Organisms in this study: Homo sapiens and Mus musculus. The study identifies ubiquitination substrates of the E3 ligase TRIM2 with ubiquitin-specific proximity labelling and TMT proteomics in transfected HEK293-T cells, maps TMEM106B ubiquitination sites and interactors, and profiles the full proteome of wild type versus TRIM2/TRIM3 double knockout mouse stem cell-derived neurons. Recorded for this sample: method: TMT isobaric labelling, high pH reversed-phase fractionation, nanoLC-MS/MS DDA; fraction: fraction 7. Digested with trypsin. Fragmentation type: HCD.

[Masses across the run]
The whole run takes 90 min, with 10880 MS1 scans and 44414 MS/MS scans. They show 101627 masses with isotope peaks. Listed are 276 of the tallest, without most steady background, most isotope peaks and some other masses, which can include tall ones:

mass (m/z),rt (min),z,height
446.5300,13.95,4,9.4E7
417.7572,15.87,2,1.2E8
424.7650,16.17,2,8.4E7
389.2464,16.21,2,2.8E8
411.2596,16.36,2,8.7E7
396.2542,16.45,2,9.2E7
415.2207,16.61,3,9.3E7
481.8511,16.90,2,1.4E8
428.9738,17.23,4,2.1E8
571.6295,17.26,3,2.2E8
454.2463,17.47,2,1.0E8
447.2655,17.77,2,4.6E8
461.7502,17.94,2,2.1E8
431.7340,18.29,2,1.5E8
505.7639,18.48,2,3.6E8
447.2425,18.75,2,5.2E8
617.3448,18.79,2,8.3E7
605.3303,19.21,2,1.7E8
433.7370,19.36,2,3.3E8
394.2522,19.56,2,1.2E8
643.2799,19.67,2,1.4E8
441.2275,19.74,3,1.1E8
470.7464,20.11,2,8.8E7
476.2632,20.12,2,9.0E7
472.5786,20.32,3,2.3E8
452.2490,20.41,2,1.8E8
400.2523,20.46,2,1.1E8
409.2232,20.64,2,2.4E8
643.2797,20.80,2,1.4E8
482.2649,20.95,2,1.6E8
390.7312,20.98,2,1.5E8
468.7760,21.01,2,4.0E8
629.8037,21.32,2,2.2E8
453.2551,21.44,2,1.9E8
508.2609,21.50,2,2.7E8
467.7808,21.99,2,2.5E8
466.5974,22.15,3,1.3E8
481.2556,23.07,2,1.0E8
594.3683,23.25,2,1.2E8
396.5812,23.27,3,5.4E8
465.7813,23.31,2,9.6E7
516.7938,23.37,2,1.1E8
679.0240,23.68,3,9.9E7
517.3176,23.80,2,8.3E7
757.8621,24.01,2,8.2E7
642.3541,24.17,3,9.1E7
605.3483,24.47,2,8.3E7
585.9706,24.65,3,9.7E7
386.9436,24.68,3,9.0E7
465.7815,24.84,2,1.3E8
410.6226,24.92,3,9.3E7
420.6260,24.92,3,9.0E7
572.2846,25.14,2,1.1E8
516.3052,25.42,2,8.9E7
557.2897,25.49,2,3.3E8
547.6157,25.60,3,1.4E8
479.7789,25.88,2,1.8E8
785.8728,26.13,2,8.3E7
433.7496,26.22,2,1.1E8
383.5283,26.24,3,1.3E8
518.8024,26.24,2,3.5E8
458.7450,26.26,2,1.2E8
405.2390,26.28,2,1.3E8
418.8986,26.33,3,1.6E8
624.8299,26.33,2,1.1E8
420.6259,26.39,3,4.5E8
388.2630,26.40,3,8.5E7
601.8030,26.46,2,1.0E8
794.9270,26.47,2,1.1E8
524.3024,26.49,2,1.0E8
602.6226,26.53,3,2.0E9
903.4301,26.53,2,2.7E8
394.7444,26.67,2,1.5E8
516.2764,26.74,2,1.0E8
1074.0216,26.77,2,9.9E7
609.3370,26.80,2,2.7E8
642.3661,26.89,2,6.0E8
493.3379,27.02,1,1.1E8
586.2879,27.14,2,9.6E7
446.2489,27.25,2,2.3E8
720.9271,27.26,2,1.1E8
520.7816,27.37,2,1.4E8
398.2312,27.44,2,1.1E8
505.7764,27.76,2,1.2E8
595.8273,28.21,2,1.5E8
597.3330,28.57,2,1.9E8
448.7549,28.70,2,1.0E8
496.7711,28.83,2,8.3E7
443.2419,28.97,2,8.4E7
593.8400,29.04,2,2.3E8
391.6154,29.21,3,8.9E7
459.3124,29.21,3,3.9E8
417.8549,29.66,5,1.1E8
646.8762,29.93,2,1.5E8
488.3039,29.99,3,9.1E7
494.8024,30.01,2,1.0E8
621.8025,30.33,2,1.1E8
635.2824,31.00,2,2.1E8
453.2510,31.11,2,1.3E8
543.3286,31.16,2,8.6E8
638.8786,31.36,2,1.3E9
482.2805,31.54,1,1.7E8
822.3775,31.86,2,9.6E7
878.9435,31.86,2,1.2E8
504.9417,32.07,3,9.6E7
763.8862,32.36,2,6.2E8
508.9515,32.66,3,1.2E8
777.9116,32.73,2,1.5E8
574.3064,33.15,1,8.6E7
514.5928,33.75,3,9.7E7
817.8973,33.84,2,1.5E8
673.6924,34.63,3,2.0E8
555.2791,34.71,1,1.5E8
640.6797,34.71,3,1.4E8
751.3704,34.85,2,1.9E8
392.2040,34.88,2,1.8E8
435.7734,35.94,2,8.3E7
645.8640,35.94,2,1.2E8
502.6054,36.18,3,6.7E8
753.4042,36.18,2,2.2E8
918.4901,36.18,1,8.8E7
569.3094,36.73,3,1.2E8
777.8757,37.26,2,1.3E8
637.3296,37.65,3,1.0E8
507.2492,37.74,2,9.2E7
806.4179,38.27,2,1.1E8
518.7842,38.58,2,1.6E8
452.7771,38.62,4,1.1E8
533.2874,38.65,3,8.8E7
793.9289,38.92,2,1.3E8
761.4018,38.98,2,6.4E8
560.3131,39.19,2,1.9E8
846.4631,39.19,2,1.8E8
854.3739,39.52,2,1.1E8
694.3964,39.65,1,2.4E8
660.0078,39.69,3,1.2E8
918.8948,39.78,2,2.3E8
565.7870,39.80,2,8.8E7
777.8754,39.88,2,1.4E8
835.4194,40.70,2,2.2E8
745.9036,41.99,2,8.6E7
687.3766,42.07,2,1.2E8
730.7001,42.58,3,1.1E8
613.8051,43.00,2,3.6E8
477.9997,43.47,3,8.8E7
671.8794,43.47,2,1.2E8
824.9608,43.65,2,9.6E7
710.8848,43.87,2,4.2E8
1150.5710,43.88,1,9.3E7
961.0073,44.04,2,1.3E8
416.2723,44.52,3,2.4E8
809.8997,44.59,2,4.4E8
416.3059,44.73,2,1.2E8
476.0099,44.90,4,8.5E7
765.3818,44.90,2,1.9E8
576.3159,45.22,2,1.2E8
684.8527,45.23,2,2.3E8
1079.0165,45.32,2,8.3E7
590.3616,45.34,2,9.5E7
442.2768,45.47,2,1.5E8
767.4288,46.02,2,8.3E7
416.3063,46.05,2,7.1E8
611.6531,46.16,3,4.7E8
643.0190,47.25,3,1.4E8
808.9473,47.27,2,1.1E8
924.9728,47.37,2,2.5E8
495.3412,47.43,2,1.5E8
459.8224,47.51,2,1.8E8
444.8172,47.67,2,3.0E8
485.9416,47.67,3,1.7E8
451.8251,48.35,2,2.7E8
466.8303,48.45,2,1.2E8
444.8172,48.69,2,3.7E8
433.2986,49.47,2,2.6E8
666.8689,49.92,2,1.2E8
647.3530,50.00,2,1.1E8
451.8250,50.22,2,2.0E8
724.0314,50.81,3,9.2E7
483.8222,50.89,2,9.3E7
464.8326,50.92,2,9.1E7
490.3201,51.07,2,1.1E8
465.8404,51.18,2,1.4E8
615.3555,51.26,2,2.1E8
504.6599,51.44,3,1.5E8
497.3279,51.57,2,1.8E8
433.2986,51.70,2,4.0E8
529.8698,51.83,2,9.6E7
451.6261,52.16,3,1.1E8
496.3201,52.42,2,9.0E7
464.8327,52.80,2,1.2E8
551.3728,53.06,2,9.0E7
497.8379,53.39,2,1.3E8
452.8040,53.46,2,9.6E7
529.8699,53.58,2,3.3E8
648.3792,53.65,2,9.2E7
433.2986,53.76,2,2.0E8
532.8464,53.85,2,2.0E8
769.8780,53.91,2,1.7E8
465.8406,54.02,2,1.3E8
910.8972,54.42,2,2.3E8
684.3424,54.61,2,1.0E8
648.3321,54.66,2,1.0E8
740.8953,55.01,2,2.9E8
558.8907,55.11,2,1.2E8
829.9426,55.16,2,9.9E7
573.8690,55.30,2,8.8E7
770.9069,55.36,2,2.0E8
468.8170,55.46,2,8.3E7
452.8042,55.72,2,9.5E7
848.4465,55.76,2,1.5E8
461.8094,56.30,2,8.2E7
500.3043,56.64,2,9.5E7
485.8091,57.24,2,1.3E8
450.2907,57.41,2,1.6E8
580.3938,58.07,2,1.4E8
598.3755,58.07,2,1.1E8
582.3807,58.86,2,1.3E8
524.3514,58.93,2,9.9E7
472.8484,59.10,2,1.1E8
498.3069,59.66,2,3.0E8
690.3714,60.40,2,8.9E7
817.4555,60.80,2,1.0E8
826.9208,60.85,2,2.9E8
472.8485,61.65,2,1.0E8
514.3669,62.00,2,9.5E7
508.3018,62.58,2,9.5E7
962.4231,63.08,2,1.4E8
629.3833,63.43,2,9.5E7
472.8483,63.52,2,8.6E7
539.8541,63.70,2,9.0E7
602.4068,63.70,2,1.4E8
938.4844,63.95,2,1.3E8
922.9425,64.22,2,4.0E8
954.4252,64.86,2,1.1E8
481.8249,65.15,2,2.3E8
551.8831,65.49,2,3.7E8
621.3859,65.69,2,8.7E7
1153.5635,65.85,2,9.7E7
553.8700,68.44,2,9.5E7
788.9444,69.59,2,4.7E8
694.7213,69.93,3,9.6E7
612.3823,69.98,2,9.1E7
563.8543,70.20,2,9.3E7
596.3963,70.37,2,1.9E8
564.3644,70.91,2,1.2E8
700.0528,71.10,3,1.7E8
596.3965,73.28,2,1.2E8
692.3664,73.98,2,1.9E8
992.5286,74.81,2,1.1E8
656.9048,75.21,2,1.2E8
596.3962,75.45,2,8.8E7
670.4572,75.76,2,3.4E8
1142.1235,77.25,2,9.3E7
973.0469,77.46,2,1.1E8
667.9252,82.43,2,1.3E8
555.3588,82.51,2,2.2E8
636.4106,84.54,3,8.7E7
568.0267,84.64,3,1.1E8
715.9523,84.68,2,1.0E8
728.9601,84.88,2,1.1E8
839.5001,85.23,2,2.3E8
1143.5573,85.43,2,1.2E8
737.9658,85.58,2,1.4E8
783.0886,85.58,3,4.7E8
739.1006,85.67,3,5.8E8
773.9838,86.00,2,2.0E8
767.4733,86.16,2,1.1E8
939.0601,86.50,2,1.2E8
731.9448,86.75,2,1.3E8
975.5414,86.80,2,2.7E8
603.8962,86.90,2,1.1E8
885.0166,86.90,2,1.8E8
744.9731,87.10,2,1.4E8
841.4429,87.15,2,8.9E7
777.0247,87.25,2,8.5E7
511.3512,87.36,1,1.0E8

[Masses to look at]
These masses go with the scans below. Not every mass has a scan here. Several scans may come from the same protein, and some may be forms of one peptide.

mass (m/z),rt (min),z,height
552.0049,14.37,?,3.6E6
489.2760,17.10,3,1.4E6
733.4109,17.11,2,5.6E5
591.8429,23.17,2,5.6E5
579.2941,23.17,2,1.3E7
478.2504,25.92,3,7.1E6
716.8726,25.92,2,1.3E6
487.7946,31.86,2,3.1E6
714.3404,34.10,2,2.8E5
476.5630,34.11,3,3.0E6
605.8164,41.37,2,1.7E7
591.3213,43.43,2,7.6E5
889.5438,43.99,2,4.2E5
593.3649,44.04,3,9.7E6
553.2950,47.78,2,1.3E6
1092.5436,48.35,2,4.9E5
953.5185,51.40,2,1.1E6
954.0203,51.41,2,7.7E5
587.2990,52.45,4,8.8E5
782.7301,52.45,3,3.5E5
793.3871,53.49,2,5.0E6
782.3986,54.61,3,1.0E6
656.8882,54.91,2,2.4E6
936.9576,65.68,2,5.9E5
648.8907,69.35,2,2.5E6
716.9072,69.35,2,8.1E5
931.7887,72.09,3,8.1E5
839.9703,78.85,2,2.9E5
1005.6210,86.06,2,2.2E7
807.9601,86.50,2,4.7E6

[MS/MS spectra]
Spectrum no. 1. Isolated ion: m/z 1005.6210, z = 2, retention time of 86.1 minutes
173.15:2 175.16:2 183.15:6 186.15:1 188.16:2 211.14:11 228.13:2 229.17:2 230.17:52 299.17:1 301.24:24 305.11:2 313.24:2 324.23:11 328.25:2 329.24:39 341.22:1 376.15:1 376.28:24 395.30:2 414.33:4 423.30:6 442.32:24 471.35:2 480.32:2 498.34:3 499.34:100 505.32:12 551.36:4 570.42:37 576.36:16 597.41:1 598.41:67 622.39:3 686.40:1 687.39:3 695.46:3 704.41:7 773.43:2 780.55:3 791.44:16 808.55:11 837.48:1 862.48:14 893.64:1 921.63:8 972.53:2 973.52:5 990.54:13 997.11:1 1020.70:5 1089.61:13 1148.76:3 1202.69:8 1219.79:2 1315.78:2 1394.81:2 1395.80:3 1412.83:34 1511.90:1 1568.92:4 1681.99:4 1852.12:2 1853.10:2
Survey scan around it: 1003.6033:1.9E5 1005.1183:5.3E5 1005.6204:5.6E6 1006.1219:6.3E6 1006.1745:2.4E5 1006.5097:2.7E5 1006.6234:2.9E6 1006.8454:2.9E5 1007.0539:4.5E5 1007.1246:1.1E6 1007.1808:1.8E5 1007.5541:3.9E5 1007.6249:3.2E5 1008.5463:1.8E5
Rank 1: (tmt)-VLGVPIIVQASQAEK(tmt), 0.99
From: RNA-binding protein 39 (Rbm39, Q8VH51)
Labelled peaks: 183.15 (internal PI-CO), 211.14 (internal PI), 228.13 (internal VQ), 230.17 (cleaved tag), 299.17 (internal VQA), 301.24 (a1), 324.23 (internal PII), 329.24 (b1), 341.22 (internal IVQ), 376.28 (y1), 414.33 (a2), 423.30 (internal VPII), 442.32 (b2), 471.35 (a3), 499.34 (b3), 505.32 (y2), 551.36 (internal PIIVQ), 570.42 (a4), 576.36 (y3), 598.41 (b4), 622.39 (internal PIIVQA), 686.40 (y4-H2O), 687.39 (y4-NH3), 695.46 (b5), 704.41 (y4), 773.43 (y5-H2O), 780.55 (a6), 791.44 (y5), 808.55 (b6), 862.48 (y6), 893.64 (a7), 921.63 (b7), 972.53 (y7-H2O), 973.52 (y7-NH3), 990.54 (y7), 997.11 (p-NH3 2+), 1020.70 (b8), 1089.61 (y8), 1148.76 (b9), 1202.69 (y9), 1219.79 (b10), 1315.78 (y10), 1394.81 (y11-H2O), 1395.80 (y11-NH3), 1412.83 (y11), 1511.90 (y12), 1568.92 (y13), 1681.99 (y14)

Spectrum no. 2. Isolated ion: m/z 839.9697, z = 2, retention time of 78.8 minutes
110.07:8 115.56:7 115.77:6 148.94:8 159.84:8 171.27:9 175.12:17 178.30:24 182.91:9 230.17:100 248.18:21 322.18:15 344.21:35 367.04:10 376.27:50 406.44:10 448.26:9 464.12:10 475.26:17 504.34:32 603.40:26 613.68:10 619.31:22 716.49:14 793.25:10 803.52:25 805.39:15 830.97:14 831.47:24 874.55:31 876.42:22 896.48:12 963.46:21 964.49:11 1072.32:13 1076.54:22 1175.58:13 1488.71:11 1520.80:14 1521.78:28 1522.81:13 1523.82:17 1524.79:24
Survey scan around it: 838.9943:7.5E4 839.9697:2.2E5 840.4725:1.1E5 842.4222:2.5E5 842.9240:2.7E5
Rank 1: (tmt)-NMGSWASLVQK(tmt), 0.99
From: Bromodomain-containing protein 4 (Brd4, Q9ESU6)
Labelled peaks: 230.17 (cleaved tag), 344.21 (b1), 376.27 (y1), 475.26 (b2), 504.34 (y2), 603.40 (y3), 619.31 (b4), 716.49 (y4), 803.52 (y5), 805.39 (b5), 830.97 (p-H2O 2+), 831.47 (p-H2O 2+ iso1), 874.55 (y6), 876.42 (b6), 963.46 (b7), 1076.54 (b8)

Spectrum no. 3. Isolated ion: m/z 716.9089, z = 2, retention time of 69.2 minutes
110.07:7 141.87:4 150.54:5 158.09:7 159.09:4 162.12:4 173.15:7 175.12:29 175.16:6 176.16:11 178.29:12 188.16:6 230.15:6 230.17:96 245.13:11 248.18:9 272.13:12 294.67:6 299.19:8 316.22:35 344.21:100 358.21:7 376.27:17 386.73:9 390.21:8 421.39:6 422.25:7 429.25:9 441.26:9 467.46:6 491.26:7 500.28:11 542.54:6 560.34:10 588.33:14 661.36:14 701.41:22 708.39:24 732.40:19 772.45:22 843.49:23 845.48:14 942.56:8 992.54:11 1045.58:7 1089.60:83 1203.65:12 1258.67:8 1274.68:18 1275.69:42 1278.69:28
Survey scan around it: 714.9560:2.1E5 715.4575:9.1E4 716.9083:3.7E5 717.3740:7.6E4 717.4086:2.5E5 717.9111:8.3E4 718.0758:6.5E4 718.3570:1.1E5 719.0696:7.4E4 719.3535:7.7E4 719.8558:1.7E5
Rank 1: (tmt)-NPFLAAVTTNR, 0.99
From: NADPH--cytochrome P450 reductase (Por, P37040)
Labelled peaks: 158.09 (y1-NH3), 175.12 (y1), 230.17 (cleaved tag), 245.13 (internal PF), 272.13 (y2-NH3), 316.22 (a1), 344.21 (b1), 358.21 (internal PFL), 390.21 (y3), 429.25 (internal PFLA), 441.26 (b2), 491.26 (y4), 500.28 (internal PFLAA), 560.34 (a3), 588.33 (b3), 661.36 (y6), 701.41 (b4), 708.39 (p-NH3 2+), 732.40 (y7), 772.45 (b5), 843.49 (b6), 845.48 (y8), 942.56 (b7), 992.54 (y9), 1089.60 (y10)

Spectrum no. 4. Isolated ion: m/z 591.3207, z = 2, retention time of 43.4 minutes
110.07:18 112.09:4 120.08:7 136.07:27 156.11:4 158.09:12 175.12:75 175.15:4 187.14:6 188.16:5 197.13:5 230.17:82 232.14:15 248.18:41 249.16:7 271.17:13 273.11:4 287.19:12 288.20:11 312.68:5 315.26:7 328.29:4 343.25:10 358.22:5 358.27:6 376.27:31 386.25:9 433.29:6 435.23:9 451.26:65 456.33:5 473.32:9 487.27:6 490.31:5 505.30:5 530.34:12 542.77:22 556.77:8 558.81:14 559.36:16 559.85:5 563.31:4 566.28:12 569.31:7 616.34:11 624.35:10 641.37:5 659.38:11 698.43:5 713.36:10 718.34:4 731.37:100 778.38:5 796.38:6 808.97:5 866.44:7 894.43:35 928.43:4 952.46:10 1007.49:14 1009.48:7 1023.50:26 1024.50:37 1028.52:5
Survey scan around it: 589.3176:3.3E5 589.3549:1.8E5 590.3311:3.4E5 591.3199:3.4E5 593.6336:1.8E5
Rank 1: (tmt)-GVTEDYLR, 0.99
From: Proline-rich protein 5 (Prr5, Q812A5)
Labelled peaks: 112.09 (imm. R-NH3), 136.07 (imm. Y), 158.09 (y1-NH3), 175.12 (y1), 230.17 (cleaved tag), 271.17 (y2-NH3), 287.19 (b1), 288.20 (y2), 386.25 (b2), 451.26 (y3), 566.28 (y4), 616.34 (b4), 713.36 (b5-H2O), 731.37 (b5), 796.38 (y6), 894.43 (b6)

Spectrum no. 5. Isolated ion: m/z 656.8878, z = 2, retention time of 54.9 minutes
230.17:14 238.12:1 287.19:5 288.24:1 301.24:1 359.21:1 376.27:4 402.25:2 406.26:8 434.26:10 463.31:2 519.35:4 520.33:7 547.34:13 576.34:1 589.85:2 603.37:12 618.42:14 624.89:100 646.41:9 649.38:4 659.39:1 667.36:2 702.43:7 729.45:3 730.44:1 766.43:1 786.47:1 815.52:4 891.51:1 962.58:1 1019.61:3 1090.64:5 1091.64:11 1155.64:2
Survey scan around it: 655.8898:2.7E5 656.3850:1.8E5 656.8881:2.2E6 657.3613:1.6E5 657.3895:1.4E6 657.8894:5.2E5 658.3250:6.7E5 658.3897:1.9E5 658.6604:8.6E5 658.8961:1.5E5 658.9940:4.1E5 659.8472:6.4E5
Rank 1: (tmt)-GFLVM(ox)GSK(tmt), 0.99
From: Band 4.1-like protein 1 (Epb41l1, Q9Z2H5)
Labelled peaks: 230.17 (cleaved tag), 287.19 (b1), 376.27 (y1), 406.26 (a2), 434.26 (b2), 463.31 (y2), 519.35 (a3), 520.33 (y3), 547.34 (b3), 603.37 (y4-CH4SO), 618.42 (a4), 624.89 (p-CH4SO 2+), 646.41 (b4), 667.36 (y4), 702.43 (y5-CH4SO), 729.45 (b5-CH4SO), 766.43 (y5), 786.47 (b6-CH4SO), 815.52 (y6-CH4SO), 962.58 (y7-CH4SO)

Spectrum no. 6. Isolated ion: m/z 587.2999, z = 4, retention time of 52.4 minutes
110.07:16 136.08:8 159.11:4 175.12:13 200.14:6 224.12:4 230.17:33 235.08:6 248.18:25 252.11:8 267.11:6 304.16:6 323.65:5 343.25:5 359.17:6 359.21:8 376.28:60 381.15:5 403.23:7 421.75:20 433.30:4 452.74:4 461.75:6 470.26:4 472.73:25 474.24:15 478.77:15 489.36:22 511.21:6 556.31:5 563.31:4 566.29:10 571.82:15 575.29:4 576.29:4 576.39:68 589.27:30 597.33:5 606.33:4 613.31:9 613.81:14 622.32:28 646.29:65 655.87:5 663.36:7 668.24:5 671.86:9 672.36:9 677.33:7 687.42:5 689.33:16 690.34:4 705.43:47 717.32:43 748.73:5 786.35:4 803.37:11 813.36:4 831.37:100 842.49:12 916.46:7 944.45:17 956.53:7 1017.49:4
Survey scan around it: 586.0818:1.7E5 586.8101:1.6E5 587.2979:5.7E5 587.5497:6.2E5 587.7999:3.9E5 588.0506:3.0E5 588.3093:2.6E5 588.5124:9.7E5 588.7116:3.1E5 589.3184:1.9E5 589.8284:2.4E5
Rank 1: (tmt)-EDDGANIVC(cam)SVNHESLK(tmt) as its M+1 isotope, 0.99
From: Cell adhesion molecule 3 (Cadm3, Q99N28)
Labelled peaks: 110.07 (imm. H), 224.12 (internal NH-CO), 230.17 (cleaved tag), 252.11 (internal NH), 267.11 (internal HE), 359.21 (b1), 376.28 (y1), 381.15 (internal NHE), 421.75 (y5 2+), 470.26 (y6-NH3 2+), 474.24 (b2), 478.77 (y6 2+), 489.36 (y2), 563.31 (y8-NH3 2+), 571.82 (y8 2+), 576.39 (y3), 589.27 (b3), 646.29 (b4), 687.42 (y4-H2O), 689.33 (a5), 705.43 (y4), 717.32 (b5), 803.37 (a6), 813.36 (b6-H2O), 831.37 (b6), 842.49 (y5), 916.46 (a7), 944.45 (b7), 956.53 (y6)

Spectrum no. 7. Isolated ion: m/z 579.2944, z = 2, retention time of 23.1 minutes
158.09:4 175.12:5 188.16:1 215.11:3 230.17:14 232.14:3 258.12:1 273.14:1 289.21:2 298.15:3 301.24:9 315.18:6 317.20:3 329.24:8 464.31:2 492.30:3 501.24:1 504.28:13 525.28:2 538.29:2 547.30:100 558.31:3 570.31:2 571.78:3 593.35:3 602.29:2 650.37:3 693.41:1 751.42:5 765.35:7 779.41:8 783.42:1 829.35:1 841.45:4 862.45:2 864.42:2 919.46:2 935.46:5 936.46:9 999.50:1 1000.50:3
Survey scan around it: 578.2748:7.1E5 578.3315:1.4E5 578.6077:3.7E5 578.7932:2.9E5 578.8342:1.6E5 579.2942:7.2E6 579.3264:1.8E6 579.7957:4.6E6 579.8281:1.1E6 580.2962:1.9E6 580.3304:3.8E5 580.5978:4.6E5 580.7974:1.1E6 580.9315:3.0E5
Rank 1: (tmt)-VYTGEM(ox)GR, 0.99
From: NADPH--cytochrome P450 reductase (Por, P37040)
Labelled peaks: 158.09 (y1-NH3), 175.12 (y1), 215.11 (y2-NH3), 230.17 (cleaved tag), 232.14 (y2), 301.24 (a1), 315.18 (y3-CH4SO), 329.24 (b1), 464.31 (a2), 492.30 (b2), 501.24 (y5-CH4SO), 547.30 (p-CH4SO 2+), 593.35 (b3), 602.29 (y6-CH4SO), 650.37 (b4), 751.42 (a5), 765.35 (y7-CH4SO), 779.41 (b5), 829.35 (y7), 862.45 (b6-CH4SO)

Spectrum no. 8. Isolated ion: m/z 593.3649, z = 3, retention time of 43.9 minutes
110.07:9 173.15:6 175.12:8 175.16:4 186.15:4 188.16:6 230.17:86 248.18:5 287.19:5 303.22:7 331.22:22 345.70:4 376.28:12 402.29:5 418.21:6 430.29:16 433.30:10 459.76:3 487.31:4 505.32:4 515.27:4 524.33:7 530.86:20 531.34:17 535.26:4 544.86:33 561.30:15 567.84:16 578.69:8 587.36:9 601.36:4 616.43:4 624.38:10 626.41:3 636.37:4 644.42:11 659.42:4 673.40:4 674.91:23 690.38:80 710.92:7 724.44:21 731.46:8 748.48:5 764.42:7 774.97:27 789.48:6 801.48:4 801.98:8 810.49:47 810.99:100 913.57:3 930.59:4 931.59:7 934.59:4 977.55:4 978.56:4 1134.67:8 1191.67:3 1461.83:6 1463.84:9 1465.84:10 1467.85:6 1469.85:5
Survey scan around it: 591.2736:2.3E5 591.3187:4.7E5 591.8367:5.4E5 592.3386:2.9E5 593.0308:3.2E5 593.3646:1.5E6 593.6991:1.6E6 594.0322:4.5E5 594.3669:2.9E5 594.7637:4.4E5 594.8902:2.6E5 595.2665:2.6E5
Rank 1: (tmt)-TVTISK(tmt)PC(cam)GK(tmt), 0.99
From: Pleiotrophin (Ptn, P63089)
Labelled peaks: 230.17 (cleaved tag), 303.22 (a1), 331.22 (b1), 345.70 (y4 2+), 376.28 (y1), 402.29 (a2), 430.29 (b2), 433.30 (y2), 524.33 (y5 2+), 544.86 (b6 2+), 567.84 (y6 2+), 587.36 (p-H2O 3+), 616.43 (a4), 624.38 (y7 2+), 626.41 (b4-H2O), 644.42 (b4), 673.40 (b8 2+), 674.91 (y8 2+), 690.38 (y4), 724.44 (y9 2+), 731.46 (b5), 1134.67 (y6)

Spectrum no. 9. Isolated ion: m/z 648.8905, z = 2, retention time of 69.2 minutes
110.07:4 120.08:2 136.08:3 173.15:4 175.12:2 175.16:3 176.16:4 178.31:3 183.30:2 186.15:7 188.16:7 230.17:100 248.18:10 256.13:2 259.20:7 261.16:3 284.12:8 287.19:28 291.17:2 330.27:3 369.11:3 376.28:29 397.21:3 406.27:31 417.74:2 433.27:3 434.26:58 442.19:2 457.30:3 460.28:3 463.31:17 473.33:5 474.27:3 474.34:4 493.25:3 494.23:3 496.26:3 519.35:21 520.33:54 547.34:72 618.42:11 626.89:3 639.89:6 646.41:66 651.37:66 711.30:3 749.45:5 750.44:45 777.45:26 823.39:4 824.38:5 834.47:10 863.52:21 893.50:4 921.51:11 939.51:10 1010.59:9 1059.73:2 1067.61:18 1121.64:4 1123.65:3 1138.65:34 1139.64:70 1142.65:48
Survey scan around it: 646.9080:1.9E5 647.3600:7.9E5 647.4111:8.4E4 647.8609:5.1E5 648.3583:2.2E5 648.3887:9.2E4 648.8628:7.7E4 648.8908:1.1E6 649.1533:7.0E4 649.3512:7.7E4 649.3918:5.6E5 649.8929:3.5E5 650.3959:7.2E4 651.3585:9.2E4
Compared with scan 5, this peptide measures about 15.99 Da lighter. The peaks in common include that scan's b1, b2, b3, b4, y1, y2 and y3. Shifted by that mass: that scan's y4 to 651.37, y5 to 750.44.
Rank 1: (tmt)-GFLVMGSK(tmt), 0.99
From: Band 4.1-like protein 1 (Epb41l1, Q9Z2H5)
Labelled peaks: 120.08 (imm. F), 230.17 (cleaved tag), 259.20 (a1), 261.16 (internal FL), 287.19 (b1), 376.28 (y1), 406.27 (a2), 434.26 (b2), 463.31 (y2), 519.35 (a3), 520.33 (y3), 547.34 (b3), 618.42 (a4), 639.89 (p-H2O 2+), 646.41 (b4), 651.37 (y4), 749.45 (a5), 750.44 (y5), 777.45 (b5), 834.47 (b6), 863.52 (y6), 921.51 (b7), 1010.59 (y7)

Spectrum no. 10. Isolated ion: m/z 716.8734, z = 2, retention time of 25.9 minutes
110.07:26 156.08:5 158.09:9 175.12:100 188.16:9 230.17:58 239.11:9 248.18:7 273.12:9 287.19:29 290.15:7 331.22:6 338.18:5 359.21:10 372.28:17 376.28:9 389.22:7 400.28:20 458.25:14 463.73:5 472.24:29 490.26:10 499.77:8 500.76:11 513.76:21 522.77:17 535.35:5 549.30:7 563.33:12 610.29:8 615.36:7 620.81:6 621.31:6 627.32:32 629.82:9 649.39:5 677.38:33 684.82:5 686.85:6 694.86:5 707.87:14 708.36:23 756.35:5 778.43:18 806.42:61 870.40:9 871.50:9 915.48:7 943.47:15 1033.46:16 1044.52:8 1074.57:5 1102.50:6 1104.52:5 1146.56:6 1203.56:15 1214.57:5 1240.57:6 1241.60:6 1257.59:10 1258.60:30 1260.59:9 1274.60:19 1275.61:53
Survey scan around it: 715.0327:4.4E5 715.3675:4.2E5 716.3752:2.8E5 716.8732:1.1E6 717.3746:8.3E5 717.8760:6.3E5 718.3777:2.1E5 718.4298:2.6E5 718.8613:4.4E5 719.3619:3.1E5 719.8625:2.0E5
Rank 1: (tmt)-GLYNEHTVDR, 0.99
From: RNA demethylase ALKBH5 (Alkbh5, Q3TSG4)
Labelled peaks: 110.07 (imm. H), 158.09 (y1-NH3), 175.12 (y1), 230.17 (cleaved tag), 239.11 (internal HT), 273.12 (y2-NH3), 287.19 (b1), 290.15 (y2), 338.18 (internal HTV), 372.28 (a2), 389.22 (y3), 400.28 (b2), 463.73 (b6-NH3 2+), 472.24 (b6 2+), 490.26 (y4), 513.76 (b7-H2O 2+), 522.77 (b7 2+), 535.35 (a3), 563.33 (b3), 610.29 (y5-NH3), 620.81 (b9-H2O 2+), 621.31 (b9-H2O 2+ iso1), 627.32 (y5), 629.82 (b9 2+), 649.39 (a4), 677.38 (b4), 707.87 (p-H2O 2+), 708.36 (p-NH3 2+), 756.35 (y6), 778.43 (a5), 806.42 (b5), 870.40 (y7), 943.47 (b6), 1033.46 (y8), 1044.52 (b7), 1146.56 (y9), 1241.60 (b9-NH3), 1258.60 (b9)

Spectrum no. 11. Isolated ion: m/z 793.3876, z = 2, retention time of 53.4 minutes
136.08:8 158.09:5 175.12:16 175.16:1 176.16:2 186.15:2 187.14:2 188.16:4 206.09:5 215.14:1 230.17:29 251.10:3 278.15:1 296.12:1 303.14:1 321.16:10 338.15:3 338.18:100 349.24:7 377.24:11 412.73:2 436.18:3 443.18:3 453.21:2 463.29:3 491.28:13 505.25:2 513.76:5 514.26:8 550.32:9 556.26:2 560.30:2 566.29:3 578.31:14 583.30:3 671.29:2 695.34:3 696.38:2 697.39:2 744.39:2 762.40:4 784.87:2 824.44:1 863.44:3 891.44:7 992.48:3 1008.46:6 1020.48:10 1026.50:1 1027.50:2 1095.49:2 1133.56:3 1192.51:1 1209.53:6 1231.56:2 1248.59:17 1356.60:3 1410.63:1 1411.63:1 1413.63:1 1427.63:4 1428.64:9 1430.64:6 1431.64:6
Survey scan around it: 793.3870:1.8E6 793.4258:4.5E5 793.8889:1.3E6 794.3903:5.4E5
Rank 1: (tmt)-FNSPSEELDYR, 0.99
From: Transforming acidic coiled-coil-containing protein 2 (Tacc2, Q9JJG0)
Labelled peaks: 136.08 (imm. Y), 158.09 (y1-NH3), 175.12 (y1), 230.17 (cleaved tag), 321.16 (y2-NH3), 338.18 (y2), 349.24 (a1), 377.24 (b1), 436.18 (y3-NH3), 443.18 (internal PSEE), 453.21 (y3), 463.29 (a2), 491.28 (b2), 550.32 (a3), 556.26 (internal PSEEL), 560.30 (b3-H2O), 566.29 (y4), 578.31 (b3), 671.29 (internal PSEELD), 695.34 (y5), 744.39 (b5-H2O), 762.40 (b5), 784.87 (p-NH3 2+), 863.44 (a6), 891.44 (b6), 992.48 (a7), 1008.46 (y8), 1020.48 (b7), 1095.49 (y9), 1133.56 (b8), 1192.51 (y10-NH3), 1209.53 (y10), 1231.56 (b9-NH3), 1248.59 (b9)

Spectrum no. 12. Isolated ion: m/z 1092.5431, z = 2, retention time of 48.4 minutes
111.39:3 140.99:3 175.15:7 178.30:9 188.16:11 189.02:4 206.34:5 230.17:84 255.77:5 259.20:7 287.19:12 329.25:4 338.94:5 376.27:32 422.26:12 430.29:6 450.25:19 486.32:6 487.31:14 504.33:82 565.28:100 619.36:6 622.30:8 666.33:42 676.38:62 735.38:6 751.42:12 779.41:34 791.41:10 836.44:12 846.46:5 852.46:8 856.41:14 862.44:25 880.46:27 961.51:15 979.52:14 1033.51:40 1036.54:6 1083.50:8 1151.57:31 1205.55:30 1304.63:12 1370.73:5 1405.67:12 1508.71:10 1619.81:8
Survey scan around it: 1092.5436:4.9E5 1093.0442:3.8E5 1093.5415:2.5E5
Rank 1: (tmt)-GYDTLTVGDGGQDGDQK(tmt), 0.99
From: CUB and sushi domain-containing protein 2 (CSMD2, Q7Z408, Homo sapiens)
Labelled peaks: 230.17 (cleaved tag), 259.20 (a1), 287.19 (b1), 376.27 (y1), 422.26 (a2), 450.25 (b2), 486.32 (y2-H2O), 487.31 (y2-NH3), 504.33 (y2), 565.28 (b3), 619.36 (y3), 666.33 (b4), 676.38 (y4), 779.41 (b5), 791.41 (y5), 852.46 (a6), 862.44 (b6-H2O), 880.46 (b6), 961.51 (b7-H2O), 979.52 (b7), 1033.51 (y8), 1036.54 (b8), 1151.57 (b9), 1205.55 (y10), 1304.63 (y11), 1405.67 (y12), 1508.71 (b13), 1619.81 (y14)

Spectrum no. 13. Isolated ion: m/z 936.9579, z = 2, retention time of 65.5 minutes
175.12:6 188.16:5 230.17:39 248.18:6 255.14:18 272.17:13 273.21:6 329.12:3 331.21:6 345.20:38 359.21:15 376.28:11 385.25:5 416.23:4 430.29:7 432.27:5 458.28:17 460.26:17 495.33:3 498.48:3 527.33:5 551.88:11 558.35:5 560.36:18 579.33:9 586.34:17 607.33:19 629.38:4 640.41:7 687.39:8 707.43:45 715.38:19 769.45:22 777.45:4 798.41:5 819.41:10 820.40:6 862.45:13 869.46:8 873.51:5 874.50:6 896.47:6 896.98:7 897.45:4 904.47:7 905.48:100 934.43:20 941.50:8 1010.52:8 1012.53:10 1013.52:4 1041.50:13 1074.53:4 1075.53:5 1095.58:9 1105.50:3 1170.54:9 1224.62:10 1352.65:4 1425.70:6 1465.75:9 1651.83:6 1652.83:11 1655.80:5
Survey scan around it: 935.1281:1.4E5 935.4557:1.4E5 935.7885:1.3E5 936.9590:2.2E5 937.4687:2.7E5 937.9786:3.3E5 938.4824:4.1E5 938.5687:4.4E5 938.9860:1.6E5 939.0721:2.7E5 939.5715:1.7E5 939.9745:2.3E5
Rank 1: no peptide assigned
Part of the spectrum fits: (tmt)-DLQEM(ox)AGDEIAALPR (2+), giving 175.12 (y1), 272.17 (y2), 385.25 (y3), 458.28 (b2), 527.33 (y5), 586.34 (b3), 640.41 (y6), 715.38 (b4), 769.45 (y7), 941.50 (y9), 1105.50 (b8)

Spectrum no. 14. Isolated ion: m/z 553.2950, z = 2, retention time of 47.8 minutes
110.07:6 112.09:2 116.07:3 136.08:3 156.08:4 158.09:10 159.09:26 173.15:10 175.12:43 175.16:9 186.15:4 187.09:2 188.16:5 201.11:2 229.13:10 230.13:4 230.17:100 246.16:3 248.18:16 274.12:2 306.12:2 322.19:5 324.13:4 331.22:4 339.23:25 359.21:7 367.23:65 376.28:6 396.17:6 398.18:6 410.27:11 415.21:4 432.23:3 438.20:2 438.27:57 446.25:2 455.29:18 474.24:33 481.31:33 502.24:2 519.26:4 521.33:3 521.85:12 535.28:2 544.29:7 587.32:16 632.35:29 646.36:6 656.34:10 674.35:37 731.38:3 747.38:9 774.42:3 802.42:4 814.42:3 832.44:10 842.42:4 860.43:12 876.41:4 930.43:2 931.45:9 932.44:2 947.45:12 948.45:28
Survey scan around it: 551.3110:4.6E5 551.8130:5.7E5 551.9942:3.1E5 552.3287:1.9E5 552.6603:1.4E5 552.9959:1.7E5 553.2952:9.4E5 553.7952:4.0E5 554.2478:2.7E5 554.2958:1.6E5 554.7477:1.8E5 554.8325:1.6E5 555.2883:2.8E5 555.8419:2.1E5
Rank 1: (tmt)-EDLSWAR, 0.99
From: Tetratricopeptide repeat protein 33 (Ttc33, Q9D6K7)
Labelled peaks: 112.09 (imm. R-NH3), 158.09 (y1-NH3), 159.09 (imm. W), 175.12 (y1), 229.13 (y2-NH3), 230.17 (cleaved tag), 246.16 (y2), 331.22 (a1), 359.21 (b1), 415.21 (y3-NH3), 432.23 (y3), 446.25 (a2), 474.24 (b2), 502.24 (y4-NH3), 519.26 (y4), 544.29 (p-H2O 2+), 587.32 (b3), 632.35 (y5), 646.36 (a4), 656.34 (b4-H2O), 674.35 (b4), 747.38 (y6), 832.44 (a5), 842.42 (b5-H2O), 860.43 (b5)

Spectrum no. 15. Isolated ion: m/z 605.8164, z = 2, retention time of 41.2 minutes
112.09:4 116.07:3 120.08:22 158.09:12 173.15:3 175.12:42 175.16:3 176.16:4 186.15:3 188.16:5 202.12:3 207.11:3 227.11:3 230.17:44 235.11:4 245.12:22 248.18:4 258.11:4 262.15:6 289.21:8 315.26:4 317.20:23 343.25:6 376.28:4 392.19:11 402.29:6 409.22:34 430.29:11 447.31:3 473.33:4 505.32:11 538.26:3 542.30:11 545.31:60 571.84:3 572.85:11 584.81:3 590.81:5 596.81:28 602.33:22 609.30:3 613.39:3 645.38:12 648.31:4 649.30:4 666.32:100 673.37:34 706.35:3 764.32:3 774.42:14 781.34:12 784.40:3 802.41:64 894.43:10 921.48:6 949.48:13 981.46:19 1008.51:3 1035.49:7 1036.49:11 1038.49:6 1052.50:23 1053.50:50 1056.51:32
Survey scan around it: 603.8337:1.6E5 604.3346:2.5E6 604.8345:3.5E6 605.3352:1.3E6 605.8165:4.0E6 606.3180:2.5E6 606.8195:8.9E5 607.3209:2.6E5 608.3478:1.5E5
Rank 1: (tmt)-SLDGAEFSR, 0.99
From: Band 4.1-like protein 1 (Epb41l1, Q9Z2H5)
Labelled peaks: 112.09 (imm. R-NH3), 120.08 (imm. F), 158.09 (y1-NH3), 175.12 (y1), 207.11 (internal FS-CO), 230.17 (cleaved tag), 235.11 (internal FS), 245.12 (y2-NH3), 258.11 (internal GAE), 262.15 (y2), 289.21 (a1), 317.20 (b1), 392.19 (y3-NH3), 402.29 (a2), 409.22 (y3), 430.29 (b2), 538.26 (y4), 545.31 (b3), 596.81 (p-H2O 2+), 602.33 (b4), 609.30 (y5), 645.38 (a5), 648.31 (y6-H2O), 649.30 (y6-NH3), 666.32 (y6), 673.37 (b5), 764.32 (y7-NH3), 774.42 (a6), 781.34 (y7), 784.40 (b6-H2O), 802.41 (b6), 894.43 (y8), 921.48 (a7), 949.48 (b7)

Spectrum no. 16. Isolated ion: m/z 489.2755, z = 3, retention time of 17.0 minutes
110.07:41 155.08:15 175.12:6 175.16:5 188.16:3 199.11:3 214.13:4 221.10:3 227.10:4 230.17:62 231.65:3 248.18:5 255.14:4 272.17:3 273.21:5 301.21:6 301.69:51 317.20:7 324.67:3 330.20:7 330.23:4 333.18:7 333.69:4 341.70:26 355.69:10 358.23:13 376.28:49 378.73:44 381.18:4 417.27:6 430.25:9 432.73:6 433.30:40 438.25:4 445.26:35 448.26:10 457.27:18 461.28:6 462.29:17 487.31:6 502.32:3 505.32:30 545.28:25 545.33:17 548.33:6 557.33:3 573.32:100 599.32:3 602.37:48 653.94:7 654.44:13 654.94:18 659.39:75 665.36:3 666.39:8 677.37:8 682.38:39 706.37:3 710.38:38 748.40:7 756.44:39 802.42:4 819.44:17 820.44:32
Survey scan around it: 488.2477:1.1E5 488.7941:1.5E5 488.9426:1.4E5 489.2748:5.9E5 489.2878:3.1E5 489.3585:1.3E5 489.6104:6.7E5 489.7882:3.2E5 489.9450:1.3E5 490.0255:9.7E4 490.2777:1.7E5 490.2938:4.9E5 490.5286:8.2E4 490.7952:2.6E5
Rank 1: (tmt)-SQQHPGPEK(tmt), 0.99
From: Bromodomain-containing protein 4 (Brd4, Q9ESU6)
Labelled peaks: 110.07 (imm. H), 155.08 (internal PG), 199.11 (internal PE-CO), 227.10 (internal PE), 230.17 (cleaved tag), 301.69 (y3 2+), 317.20 (b1), 330.20 (y4 2+), 355.69 (b4 2+), 376.28 (y1), 378.73 (y5 2+), 381.18 (internal PGPE), 417.27 (a2), 432.73 (b6 2+), 438.25 (y6-H2O 2+), 445.26 (b2), 487.31 (y2-H2O), 505.32 (y2), 545.33 (a3), 573.32 (b3), 602.37 (y3), 659.39 (y4), 682.38 (a4), 710.38 (b4), 756.44 (y5)

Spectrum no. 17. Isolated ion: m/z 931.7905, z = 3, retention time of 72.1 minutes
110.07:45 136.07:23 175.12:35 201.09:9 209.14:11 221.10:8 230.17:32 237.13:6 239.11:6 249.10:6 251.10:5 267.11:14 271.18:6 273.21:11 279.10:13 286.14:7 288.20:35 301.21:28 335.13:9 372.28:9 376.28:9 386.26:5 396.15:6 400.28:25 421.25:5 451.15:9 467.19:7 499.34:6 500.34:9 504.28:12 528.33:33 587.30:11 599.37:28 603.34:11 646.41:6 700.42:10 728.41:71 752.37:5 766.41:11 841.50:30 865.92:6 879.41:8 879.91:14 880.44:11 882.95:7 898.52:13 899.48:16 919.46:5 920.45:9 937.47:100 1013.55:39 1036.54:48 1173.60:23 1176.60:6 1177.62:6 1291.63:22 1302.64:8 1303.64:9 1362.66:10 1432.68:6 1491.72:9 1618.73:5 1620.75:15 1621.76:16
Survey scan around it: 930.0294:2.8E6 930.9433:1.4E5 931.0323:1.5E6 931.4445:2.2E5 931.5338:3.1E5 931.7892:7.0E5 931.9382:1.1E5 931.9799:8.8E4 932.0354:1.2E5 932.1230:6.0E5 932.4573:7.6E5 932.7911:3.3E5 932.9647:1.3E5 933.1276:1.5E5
Rank 1: (tmt)-AVQAELGDYDAEEHVGNYVSELR, 0.99
From: Band 4.1-like protein 1 (Epb41l1, Q9Z2H5)
Labelled peaks: 110.07 (imm. H), 136.07 (imm. Y), 175.12 (y1), 201.09 (internal AE), 209.14 (internal HV-CO), 230.17 (cleaved tag), 237.13 (internal HV), 239.11 (internal EH-CO), 249.10 (internal EH-H2O), 251.10 (internal DY-CO), 267.11 (internal EH), 271.18 (y2-NH3), 273.21 (a1), 279.10 (internal DY), 286.14 (internal LGD), 288.20 (y2), 301.21 (b1), 335.13 (internal GNY), 372.28 (a2), 396.15 (internal EEH), 400.28 (b2), 451.15 (internal GDYD), 467.19 (internal AEEH), 500.34 (a3), 504.28 (y4), 528.33 (b3), 587.30 (y10 2+), 599.37 (b4), 603.34 (y5), 700.42 (a5), 728.41 (b5), 766.41 (y6), 841.50 (b6), 879.41 (b14 2+), 879.91 (b14 2+ iso1), 880.44 (y7), 898.52 (b7), 919.46 (y8-H2O), 920.45 (y8-NH3), 937.47 (y8), 1013.55 (b8), 1036.54 (y9), 1173.60 (y10), 1176.60 (b9), 1177.62 (b9 iso1), 1291.63 (b10), 1302.64 (y11), 1303.64 (y11 iso1), 1362.66 (b11), 1491.72 (b12), 1620.75 (b13), 1621.76 (b13 iso1)

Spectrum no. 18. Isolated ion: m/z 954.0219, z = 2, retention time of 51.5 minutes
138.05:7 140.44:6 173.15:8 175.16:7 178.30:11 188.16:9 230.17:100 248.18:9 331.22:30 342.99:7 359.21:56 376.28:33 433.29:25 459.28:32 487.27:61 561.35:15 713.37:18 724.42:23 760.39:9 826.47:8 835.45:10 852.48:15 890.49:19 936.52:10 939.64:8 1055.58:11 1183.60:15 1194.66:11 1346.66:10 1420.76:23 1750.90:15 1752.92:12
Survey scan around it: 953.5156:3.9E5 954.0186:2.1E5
Rank 1: (tmt)-EQPELEVQYQGK(tmt) as its M+1 isotope, 0.80; (tmt)-EQPELEVQ(deam)YQGK(tmt), 0.20
From: Follistatin (Fst, P47931)
Labelled peaks for the leading candidate: 230.17 (cleaved tag), 331.22 (a1), 359.21 (b1), 376.28 (y1), 433.29 (y2), 459.28 (a2), 487.27 (b2), 561.35 (y3), 713.37 (b4), 724.42 (y4), 835.45 (y5-NH3), 852.48 (y5)

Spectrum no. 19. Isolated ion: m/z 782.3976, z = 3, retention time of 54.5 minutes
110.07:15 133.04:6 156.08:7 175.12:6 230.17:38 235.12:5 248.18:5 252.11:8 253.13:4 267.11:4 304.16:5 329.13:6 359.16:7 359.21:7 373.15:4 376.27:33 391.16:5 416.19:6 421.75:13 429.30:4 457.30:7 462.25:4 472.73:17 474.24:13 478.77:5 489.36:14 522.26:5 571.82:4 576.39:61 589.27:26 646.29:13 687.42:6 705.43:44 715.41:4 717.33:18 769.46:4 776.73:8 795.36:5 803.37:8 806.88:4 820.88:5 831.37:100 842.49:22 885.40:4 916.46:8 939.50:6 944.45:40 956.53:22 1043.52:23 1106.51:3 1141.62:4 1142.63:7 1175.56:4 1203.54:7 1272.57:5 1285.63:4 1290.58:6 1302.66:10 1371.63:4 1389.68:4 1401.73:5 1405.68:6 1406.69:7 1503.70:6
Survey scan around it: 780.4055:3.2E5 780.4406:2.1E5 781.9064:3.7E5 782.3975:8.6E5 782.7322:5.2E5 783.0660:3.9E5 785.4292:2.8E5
Rank 1: (tmt)-EDDGANIVC(cam)SVNHESLK(tmt), 0.99
From: Cell adhesion molecule 3 (Cadm3, Q99N28)
Labelled peaks: 110.07 (imm. H), 133.04 (imm. C(cam)), 230.17 (cleaved tag), 252.11 (internal NH), 267.11 (internal HE), 359.21 (b1), 376.27 (y1), 421.75 (y5 2+), 474.24 (b2), 478.77 (y6 2+), 489.36 (y2), 571.82 (y8 2+), 576.39 (y3), 589.27 (b3), 646.29 (b4), 687.42 (y4-H2O), 705.43 (y4), 717.33 (b5), 776.73 (p-NH3 3+), 803.37 (a6), 820.88 (b13 2+), 831.37 (b6), 842.49 (y5), 885.40 (b14 2+), 916.46 (a7), 939.50 (y6-NH3), 944.45 (b7), 956.53 (y6), 1043.52 (b8), 1142.63 (y8), 1175.56 (a9), 1203.54 (b9), 1272.57 (b10-H2O), 1285.63 (y9-NH3), 1290.58 (b10), 1302.66 (y9), 1371.63 (b11-H2O), 1401.73 (y10), 1503.70 (b12)

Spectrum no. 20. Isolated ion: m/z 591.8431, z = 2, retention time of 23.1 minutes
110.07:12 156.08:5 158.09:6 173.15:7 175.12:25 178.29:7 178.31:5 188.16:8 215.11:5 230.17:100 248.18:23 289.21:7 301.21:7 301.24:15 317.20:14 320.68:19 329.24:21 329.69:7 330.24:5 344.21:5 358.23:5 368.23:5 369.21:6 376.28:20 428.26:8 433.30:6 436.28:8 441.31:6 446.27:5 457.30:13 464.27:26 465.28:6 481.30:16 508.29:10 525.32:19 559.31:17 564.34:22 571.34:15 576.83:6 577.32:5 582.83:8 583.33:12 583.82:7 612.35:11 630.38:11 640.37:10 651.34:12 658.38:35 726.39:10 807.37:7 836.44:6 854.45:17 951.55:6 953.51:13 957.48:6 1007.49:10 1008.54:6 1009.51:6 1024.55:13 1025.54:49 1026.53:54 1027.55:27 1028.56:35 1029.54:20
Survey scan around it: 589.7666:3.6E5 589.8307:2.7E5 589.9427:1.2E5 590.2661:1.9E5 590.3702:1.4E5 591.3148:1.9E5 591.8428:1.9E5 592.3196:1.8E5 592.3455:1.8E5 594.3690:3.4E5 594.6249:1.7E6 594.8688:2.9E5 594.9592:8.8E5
Rank 1: (tmt)-VQNSPPVGR, 0.99
From: Transforming acidic coiled-coil-containing protein 2 (Tacc2, Q9JJG0)
Labelled peaks: 158.09 (y1-NH3), 175.12 (y1), 215.11 (y2-NH3), 230.17 (cleaved tag), 301.24 (a1), 329.24 (b1), 428.26 (y4), 457.30 (b2), 508.29 (y5-NH3), 525.32 (y5), 571.34 (b3), 582.83 (p-H2O 2+), 583.33 (p-NH3 2+), 612.35 (y6), 630.38 (a4), 640.37 (b4-H2O), 658.38 (b4), 726.39 (y7), 836.44 (y8-H2O), 854.45 (y8), 951.55 (b7)

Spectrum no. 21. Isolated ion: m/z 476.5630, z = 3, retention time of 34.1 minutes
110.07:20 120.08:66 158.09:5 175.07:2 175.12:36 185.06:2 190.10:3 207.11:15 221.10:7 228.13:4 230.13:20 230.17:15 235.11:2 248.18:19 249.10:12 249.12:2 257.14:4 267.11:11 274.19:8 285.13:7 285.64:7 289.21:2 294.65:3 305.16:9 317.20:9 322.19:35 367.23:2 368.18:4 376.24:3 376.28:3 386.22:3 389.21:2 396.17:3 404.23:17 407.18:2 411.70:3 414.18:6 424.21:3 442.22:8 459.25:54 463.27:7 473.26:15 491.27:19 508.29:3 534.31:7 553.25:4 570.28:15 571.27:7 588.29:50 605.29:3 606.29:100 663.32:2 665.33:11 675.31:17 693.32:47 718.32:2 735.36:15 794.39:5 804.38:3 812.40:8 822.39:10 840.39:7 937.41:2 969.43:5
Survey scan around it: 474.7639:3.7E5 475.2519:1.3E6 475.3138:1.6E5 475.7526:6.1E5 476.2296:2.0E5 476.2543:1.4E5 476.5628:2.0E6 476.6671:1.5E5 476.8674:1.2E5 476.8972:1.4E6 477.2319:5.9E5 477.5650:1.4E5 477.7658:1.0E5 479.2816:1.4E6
Rank 1: (tmt)-SSSDSFEHFR, 0.99
From: Bromodomain-containing protein 4 (Brd4, Q9ESU6)
Labelled peaks: 110.07 (imm. H), 120.08 (imm. F), 158.09 (y1-NH3), 175.07 (internal SS), 175.12 (y1), 207.11 (internal SF-CO), 230.13 (y3 2+), 230.17 (cleaved tag), 235.11 (internal SF), 249.10 (internal EH-H2O), 257.14 (internal HF-CO), 267.11 (internal EH), 285.13 (internal HF), 285.64 (y4-H2O 2+), 289.21 (a1), 294.65 (y4 2+), 305.16 (y2-NH3), 317.20 (b1), 322.19 (y2), 368.18 (y5 2+), 376.24 (a2), 386.22 (b2-H2O), 396.17 (internal FEH-H2O), 404.23 (b2), 411.70 (y6 2+), 414.18 (internal FEH), 442.22 (y3-NH3), 459.25 (y3), 463.27 (a3), 473.26 (b3-H2O), 491.27 (b3), 570.28 (y4-H2O), 588.29 (y4), 606.29 (b4), 665.33 (a5), 675.31 (b5-H2O), 693.32 (b5), 718.32 (y5-NH3), 735.36 (y5), 804.38 (y6-H2O), 812.40 (a6), 822.39 (y6), 840.39 (b6), 937.41 (y7), 969.43 (b7)

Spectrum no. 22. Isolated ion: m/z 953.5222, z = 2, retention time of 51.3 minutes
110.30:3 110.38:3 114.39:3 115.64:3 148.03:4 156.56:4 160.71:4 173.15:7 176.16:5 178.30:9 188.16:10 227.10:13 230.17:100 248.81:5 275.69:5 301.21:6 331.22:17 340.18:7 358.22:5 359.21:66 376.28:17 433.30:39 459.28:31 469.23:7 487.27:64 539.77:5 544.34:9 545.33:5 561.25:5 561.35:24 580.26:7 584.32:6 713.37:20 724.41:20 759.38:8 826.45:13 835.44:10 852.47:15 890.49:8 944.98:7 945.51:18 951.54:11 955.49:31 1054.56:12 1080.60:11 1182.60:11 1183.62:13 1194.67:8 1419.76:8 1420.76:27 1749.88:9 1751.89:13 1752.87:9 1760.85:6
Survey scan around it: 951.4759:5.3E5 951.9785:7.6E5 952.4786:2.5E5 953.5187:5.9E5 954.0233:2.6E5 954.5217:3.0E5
Rank 1: (tmt)-EQPELEVQYQGK(tmt), 0.99
From: Follistatin (Fst, P47931)
Labelled peaks: 227.10 (internal PE), 230.17 (cleaved tag), 331.22 (a1), 340.18 (internal PEL), 359.21 (b1), 376.28 (y1), 433.30 (y2), 459.28 (a2), 469.23 (internal PELE), 487.27 (b2), 561.35 (y3), 584.32 (b3), 713.37 (b4), 724.41 (y4), 826.45 (b5), 835.44 (y5-NH3), 852.47 (y5), 951.54 (y6), 955.49 (b6), 1054.56 (b7), 1080.60 (y7), 1419.76 (y10)

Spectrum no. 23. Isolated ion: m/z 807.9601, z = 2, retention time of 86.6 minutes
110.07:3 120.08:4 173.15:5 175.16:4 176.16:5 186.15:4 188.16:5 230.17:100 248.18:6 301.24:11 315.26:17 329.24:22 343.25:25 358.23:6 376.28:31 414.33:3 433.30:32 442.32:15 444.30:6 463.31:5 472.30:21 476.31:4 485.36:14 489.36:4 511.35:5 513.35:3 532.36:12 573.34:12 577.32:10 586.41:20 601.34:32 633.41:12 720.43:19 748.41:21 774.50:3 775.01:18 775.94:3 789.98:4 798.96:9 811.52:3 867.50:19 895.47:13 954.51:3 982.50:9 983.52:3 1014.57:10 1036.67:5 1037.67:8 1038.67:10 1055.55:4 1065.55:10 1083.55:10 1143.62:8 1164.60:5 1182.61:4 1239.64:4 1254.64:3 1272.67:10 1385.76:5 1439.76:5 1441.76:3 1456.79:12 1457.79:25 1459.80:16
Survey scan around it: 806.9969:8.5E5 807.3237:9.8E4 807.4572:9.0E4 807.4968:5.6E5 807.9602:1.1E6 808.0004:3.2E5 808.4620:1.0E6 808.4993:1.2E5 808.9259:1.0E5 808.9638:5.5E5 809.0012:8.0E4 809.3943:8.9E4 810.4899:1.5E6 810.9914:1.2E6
Rank 1: (tmt)-LEEFFSTVGK(tmt), 0.99
From: RNA-binding protein 39 (Rbm39, Q8VH51)
Labelled peaks: 120.08 (imm. F), 230.17 (cleaved tag), 315.26 (a1), 343.25 (b1), 376.28 (y1), 433.30 (y2), 444.30 (a2), 472.30 (b2), 532.36 (y3), 573.34 (a3), 601.34 (b3), 633.41 (y4), 720.43 (y5), 748.41 (b4), 798.96 (p-H2O 2+), 867.50 (y6), 895.47 (b5), 954.51 (a6), 982.50 (b6), 1014.57 (y7), 1065.55 (b7-H2O), 1083.55 (b7), 1143.62 (y8), 1164.60 (b8-H2O), 1182.61 (b8), 1239.64 (b9), 1254.64 (y9-H2O), 1272.67 (y9)

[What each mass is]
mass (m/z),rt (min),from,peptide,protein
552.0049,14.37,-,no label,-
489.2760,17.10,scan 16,(tmt)-SQQHPGPEK(tmt),Brd4
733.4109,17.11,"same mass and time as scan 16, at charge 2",(tmt)-SQQHPGPEK(tmt),Brd4
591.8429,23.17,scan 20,(tmt)-VQNSPPVGR,Tacc2
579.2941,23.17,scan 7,(tmt)-VYTGEM(ox)GR,Por
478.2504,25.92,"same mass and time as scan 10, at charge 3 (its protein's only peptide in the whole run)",(tmt)-GLYNEHTVDR,Alkbh5 (rests on one peptide)
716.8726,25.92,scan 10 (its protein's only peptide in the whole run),(tmt)-GLYNEHTVDR,Alkbh5 (rests on one peptide)
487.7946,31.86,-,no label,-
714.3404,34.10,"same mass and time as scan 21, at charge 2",(tmt)-SSSDSFEHFR,Brd4
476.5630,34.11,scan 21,(tmt)-SSSDSFEHFR,Brd4
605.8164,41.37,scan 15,(tmt)-SLDGAEFSR,Epb41l1
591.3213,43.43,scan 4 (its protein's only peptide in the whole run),(tmt)-GVTEDYLR,Prr5 (rests on one peptide)
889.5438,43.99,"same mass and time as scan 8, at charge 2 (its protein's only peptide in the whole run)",(tmt)-TVTISK(tmt)PC(cam)GK(tmt),Ptn (rests on one peptide)
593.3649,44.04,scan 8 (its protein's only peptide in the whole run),(tmt)-TVTISK(tmt)PC(cam)GK(tmt),Ptn (rests on one peptide)
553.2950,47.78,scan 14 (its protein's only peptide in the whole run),(tmt)-EDLSWAR,Ttc33 (rests on one peptide)
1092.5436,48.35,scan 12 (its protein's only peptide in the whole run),(tmt)-GYDTLTVGDGGQDGDQK(tmt),CSMD2 (rests on one peptide)
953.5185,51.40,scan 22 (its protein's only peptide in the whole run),(tmt)-EQPELEVQYQGK(tmt),Fst (rests on one peptide)
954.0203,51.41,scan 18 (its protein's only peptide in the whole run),(tmt)-EQPELEVQYQGK(tmt) as its M+1 isotope (uncertain),Fst (rests on one peptide)
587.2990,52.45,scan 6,(tmt)-EDDGANIVC(cam)SVNHESLK(tmt) as its M+1 isotope,Cadm3
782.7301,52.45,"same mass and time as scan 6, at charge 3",(tmt)-EDDGANIVC(cam)SVNHESLK(tmt) as its M+1 isotope,Cadm3
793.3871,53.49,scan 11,(tmt)-FNSPSEELDYR,Tacc2
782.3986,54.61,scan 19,(tmt)-EDDGANIVC(cam)SVNHESLK(tmt),Cadm3
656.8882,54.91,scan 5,(tmt)-GFLVM(ox)GSK(tmt),Epb41l1
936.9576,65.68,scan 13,no label,-
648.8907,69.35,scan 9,(tmt)-GFLVMGSK(tmt),Epb41l1
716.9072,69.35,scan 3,(tmt)-NPFLAAVTTNR,Por
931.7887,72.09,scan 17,(tmt)-AVQAELGDYDAEEHVGNYVSELR,Epb41l1
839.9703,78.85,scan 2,(tmt)-NMGSWASLVQK(tmt),Brd4
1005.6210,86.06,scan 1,(tmt)-VLGVPIIVQASQAEK(tmt),Rbm39
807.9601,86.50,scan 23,(tmt)-LEEFFSTVGK(tmt),Rbm39

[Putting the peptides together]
- Scans 1 and 23: 2 peptides of RNA-binding protein 39 (Rbm39, Q8VH51). These scans cover residues 169-178 and 218-232 of its 530 residues.
- Scans 2, 16 and 21: 3 peptides of Bromodomain-containing protein 4 (Brd4, Q9ESU6). These scans cover residues 339-347, 1234-1244 and 1255-1264 of its 1400 residues.
- Scans 3 and 7: 2 peptides of NADPH--cytochrome P450 reductase (Por, P37040). These scans cover residues 258-265 and 280-290 of its 678 residues.
- Scans 5, 9, 15 and 17: 3 peptides of Band 4.1-like protein 1 (Epb41l1, Q9Z2H5). These scans cover residues 219-241, 385-392 and 430-438 of its 879 residues.
- Scans 11 and 20: 2 peptides of Transforming acidic coiled-coil-containing protein 2 (Tacc2, Q9JJG0). These scans cover residues 416-424 and 712-722 of its 1149 residues.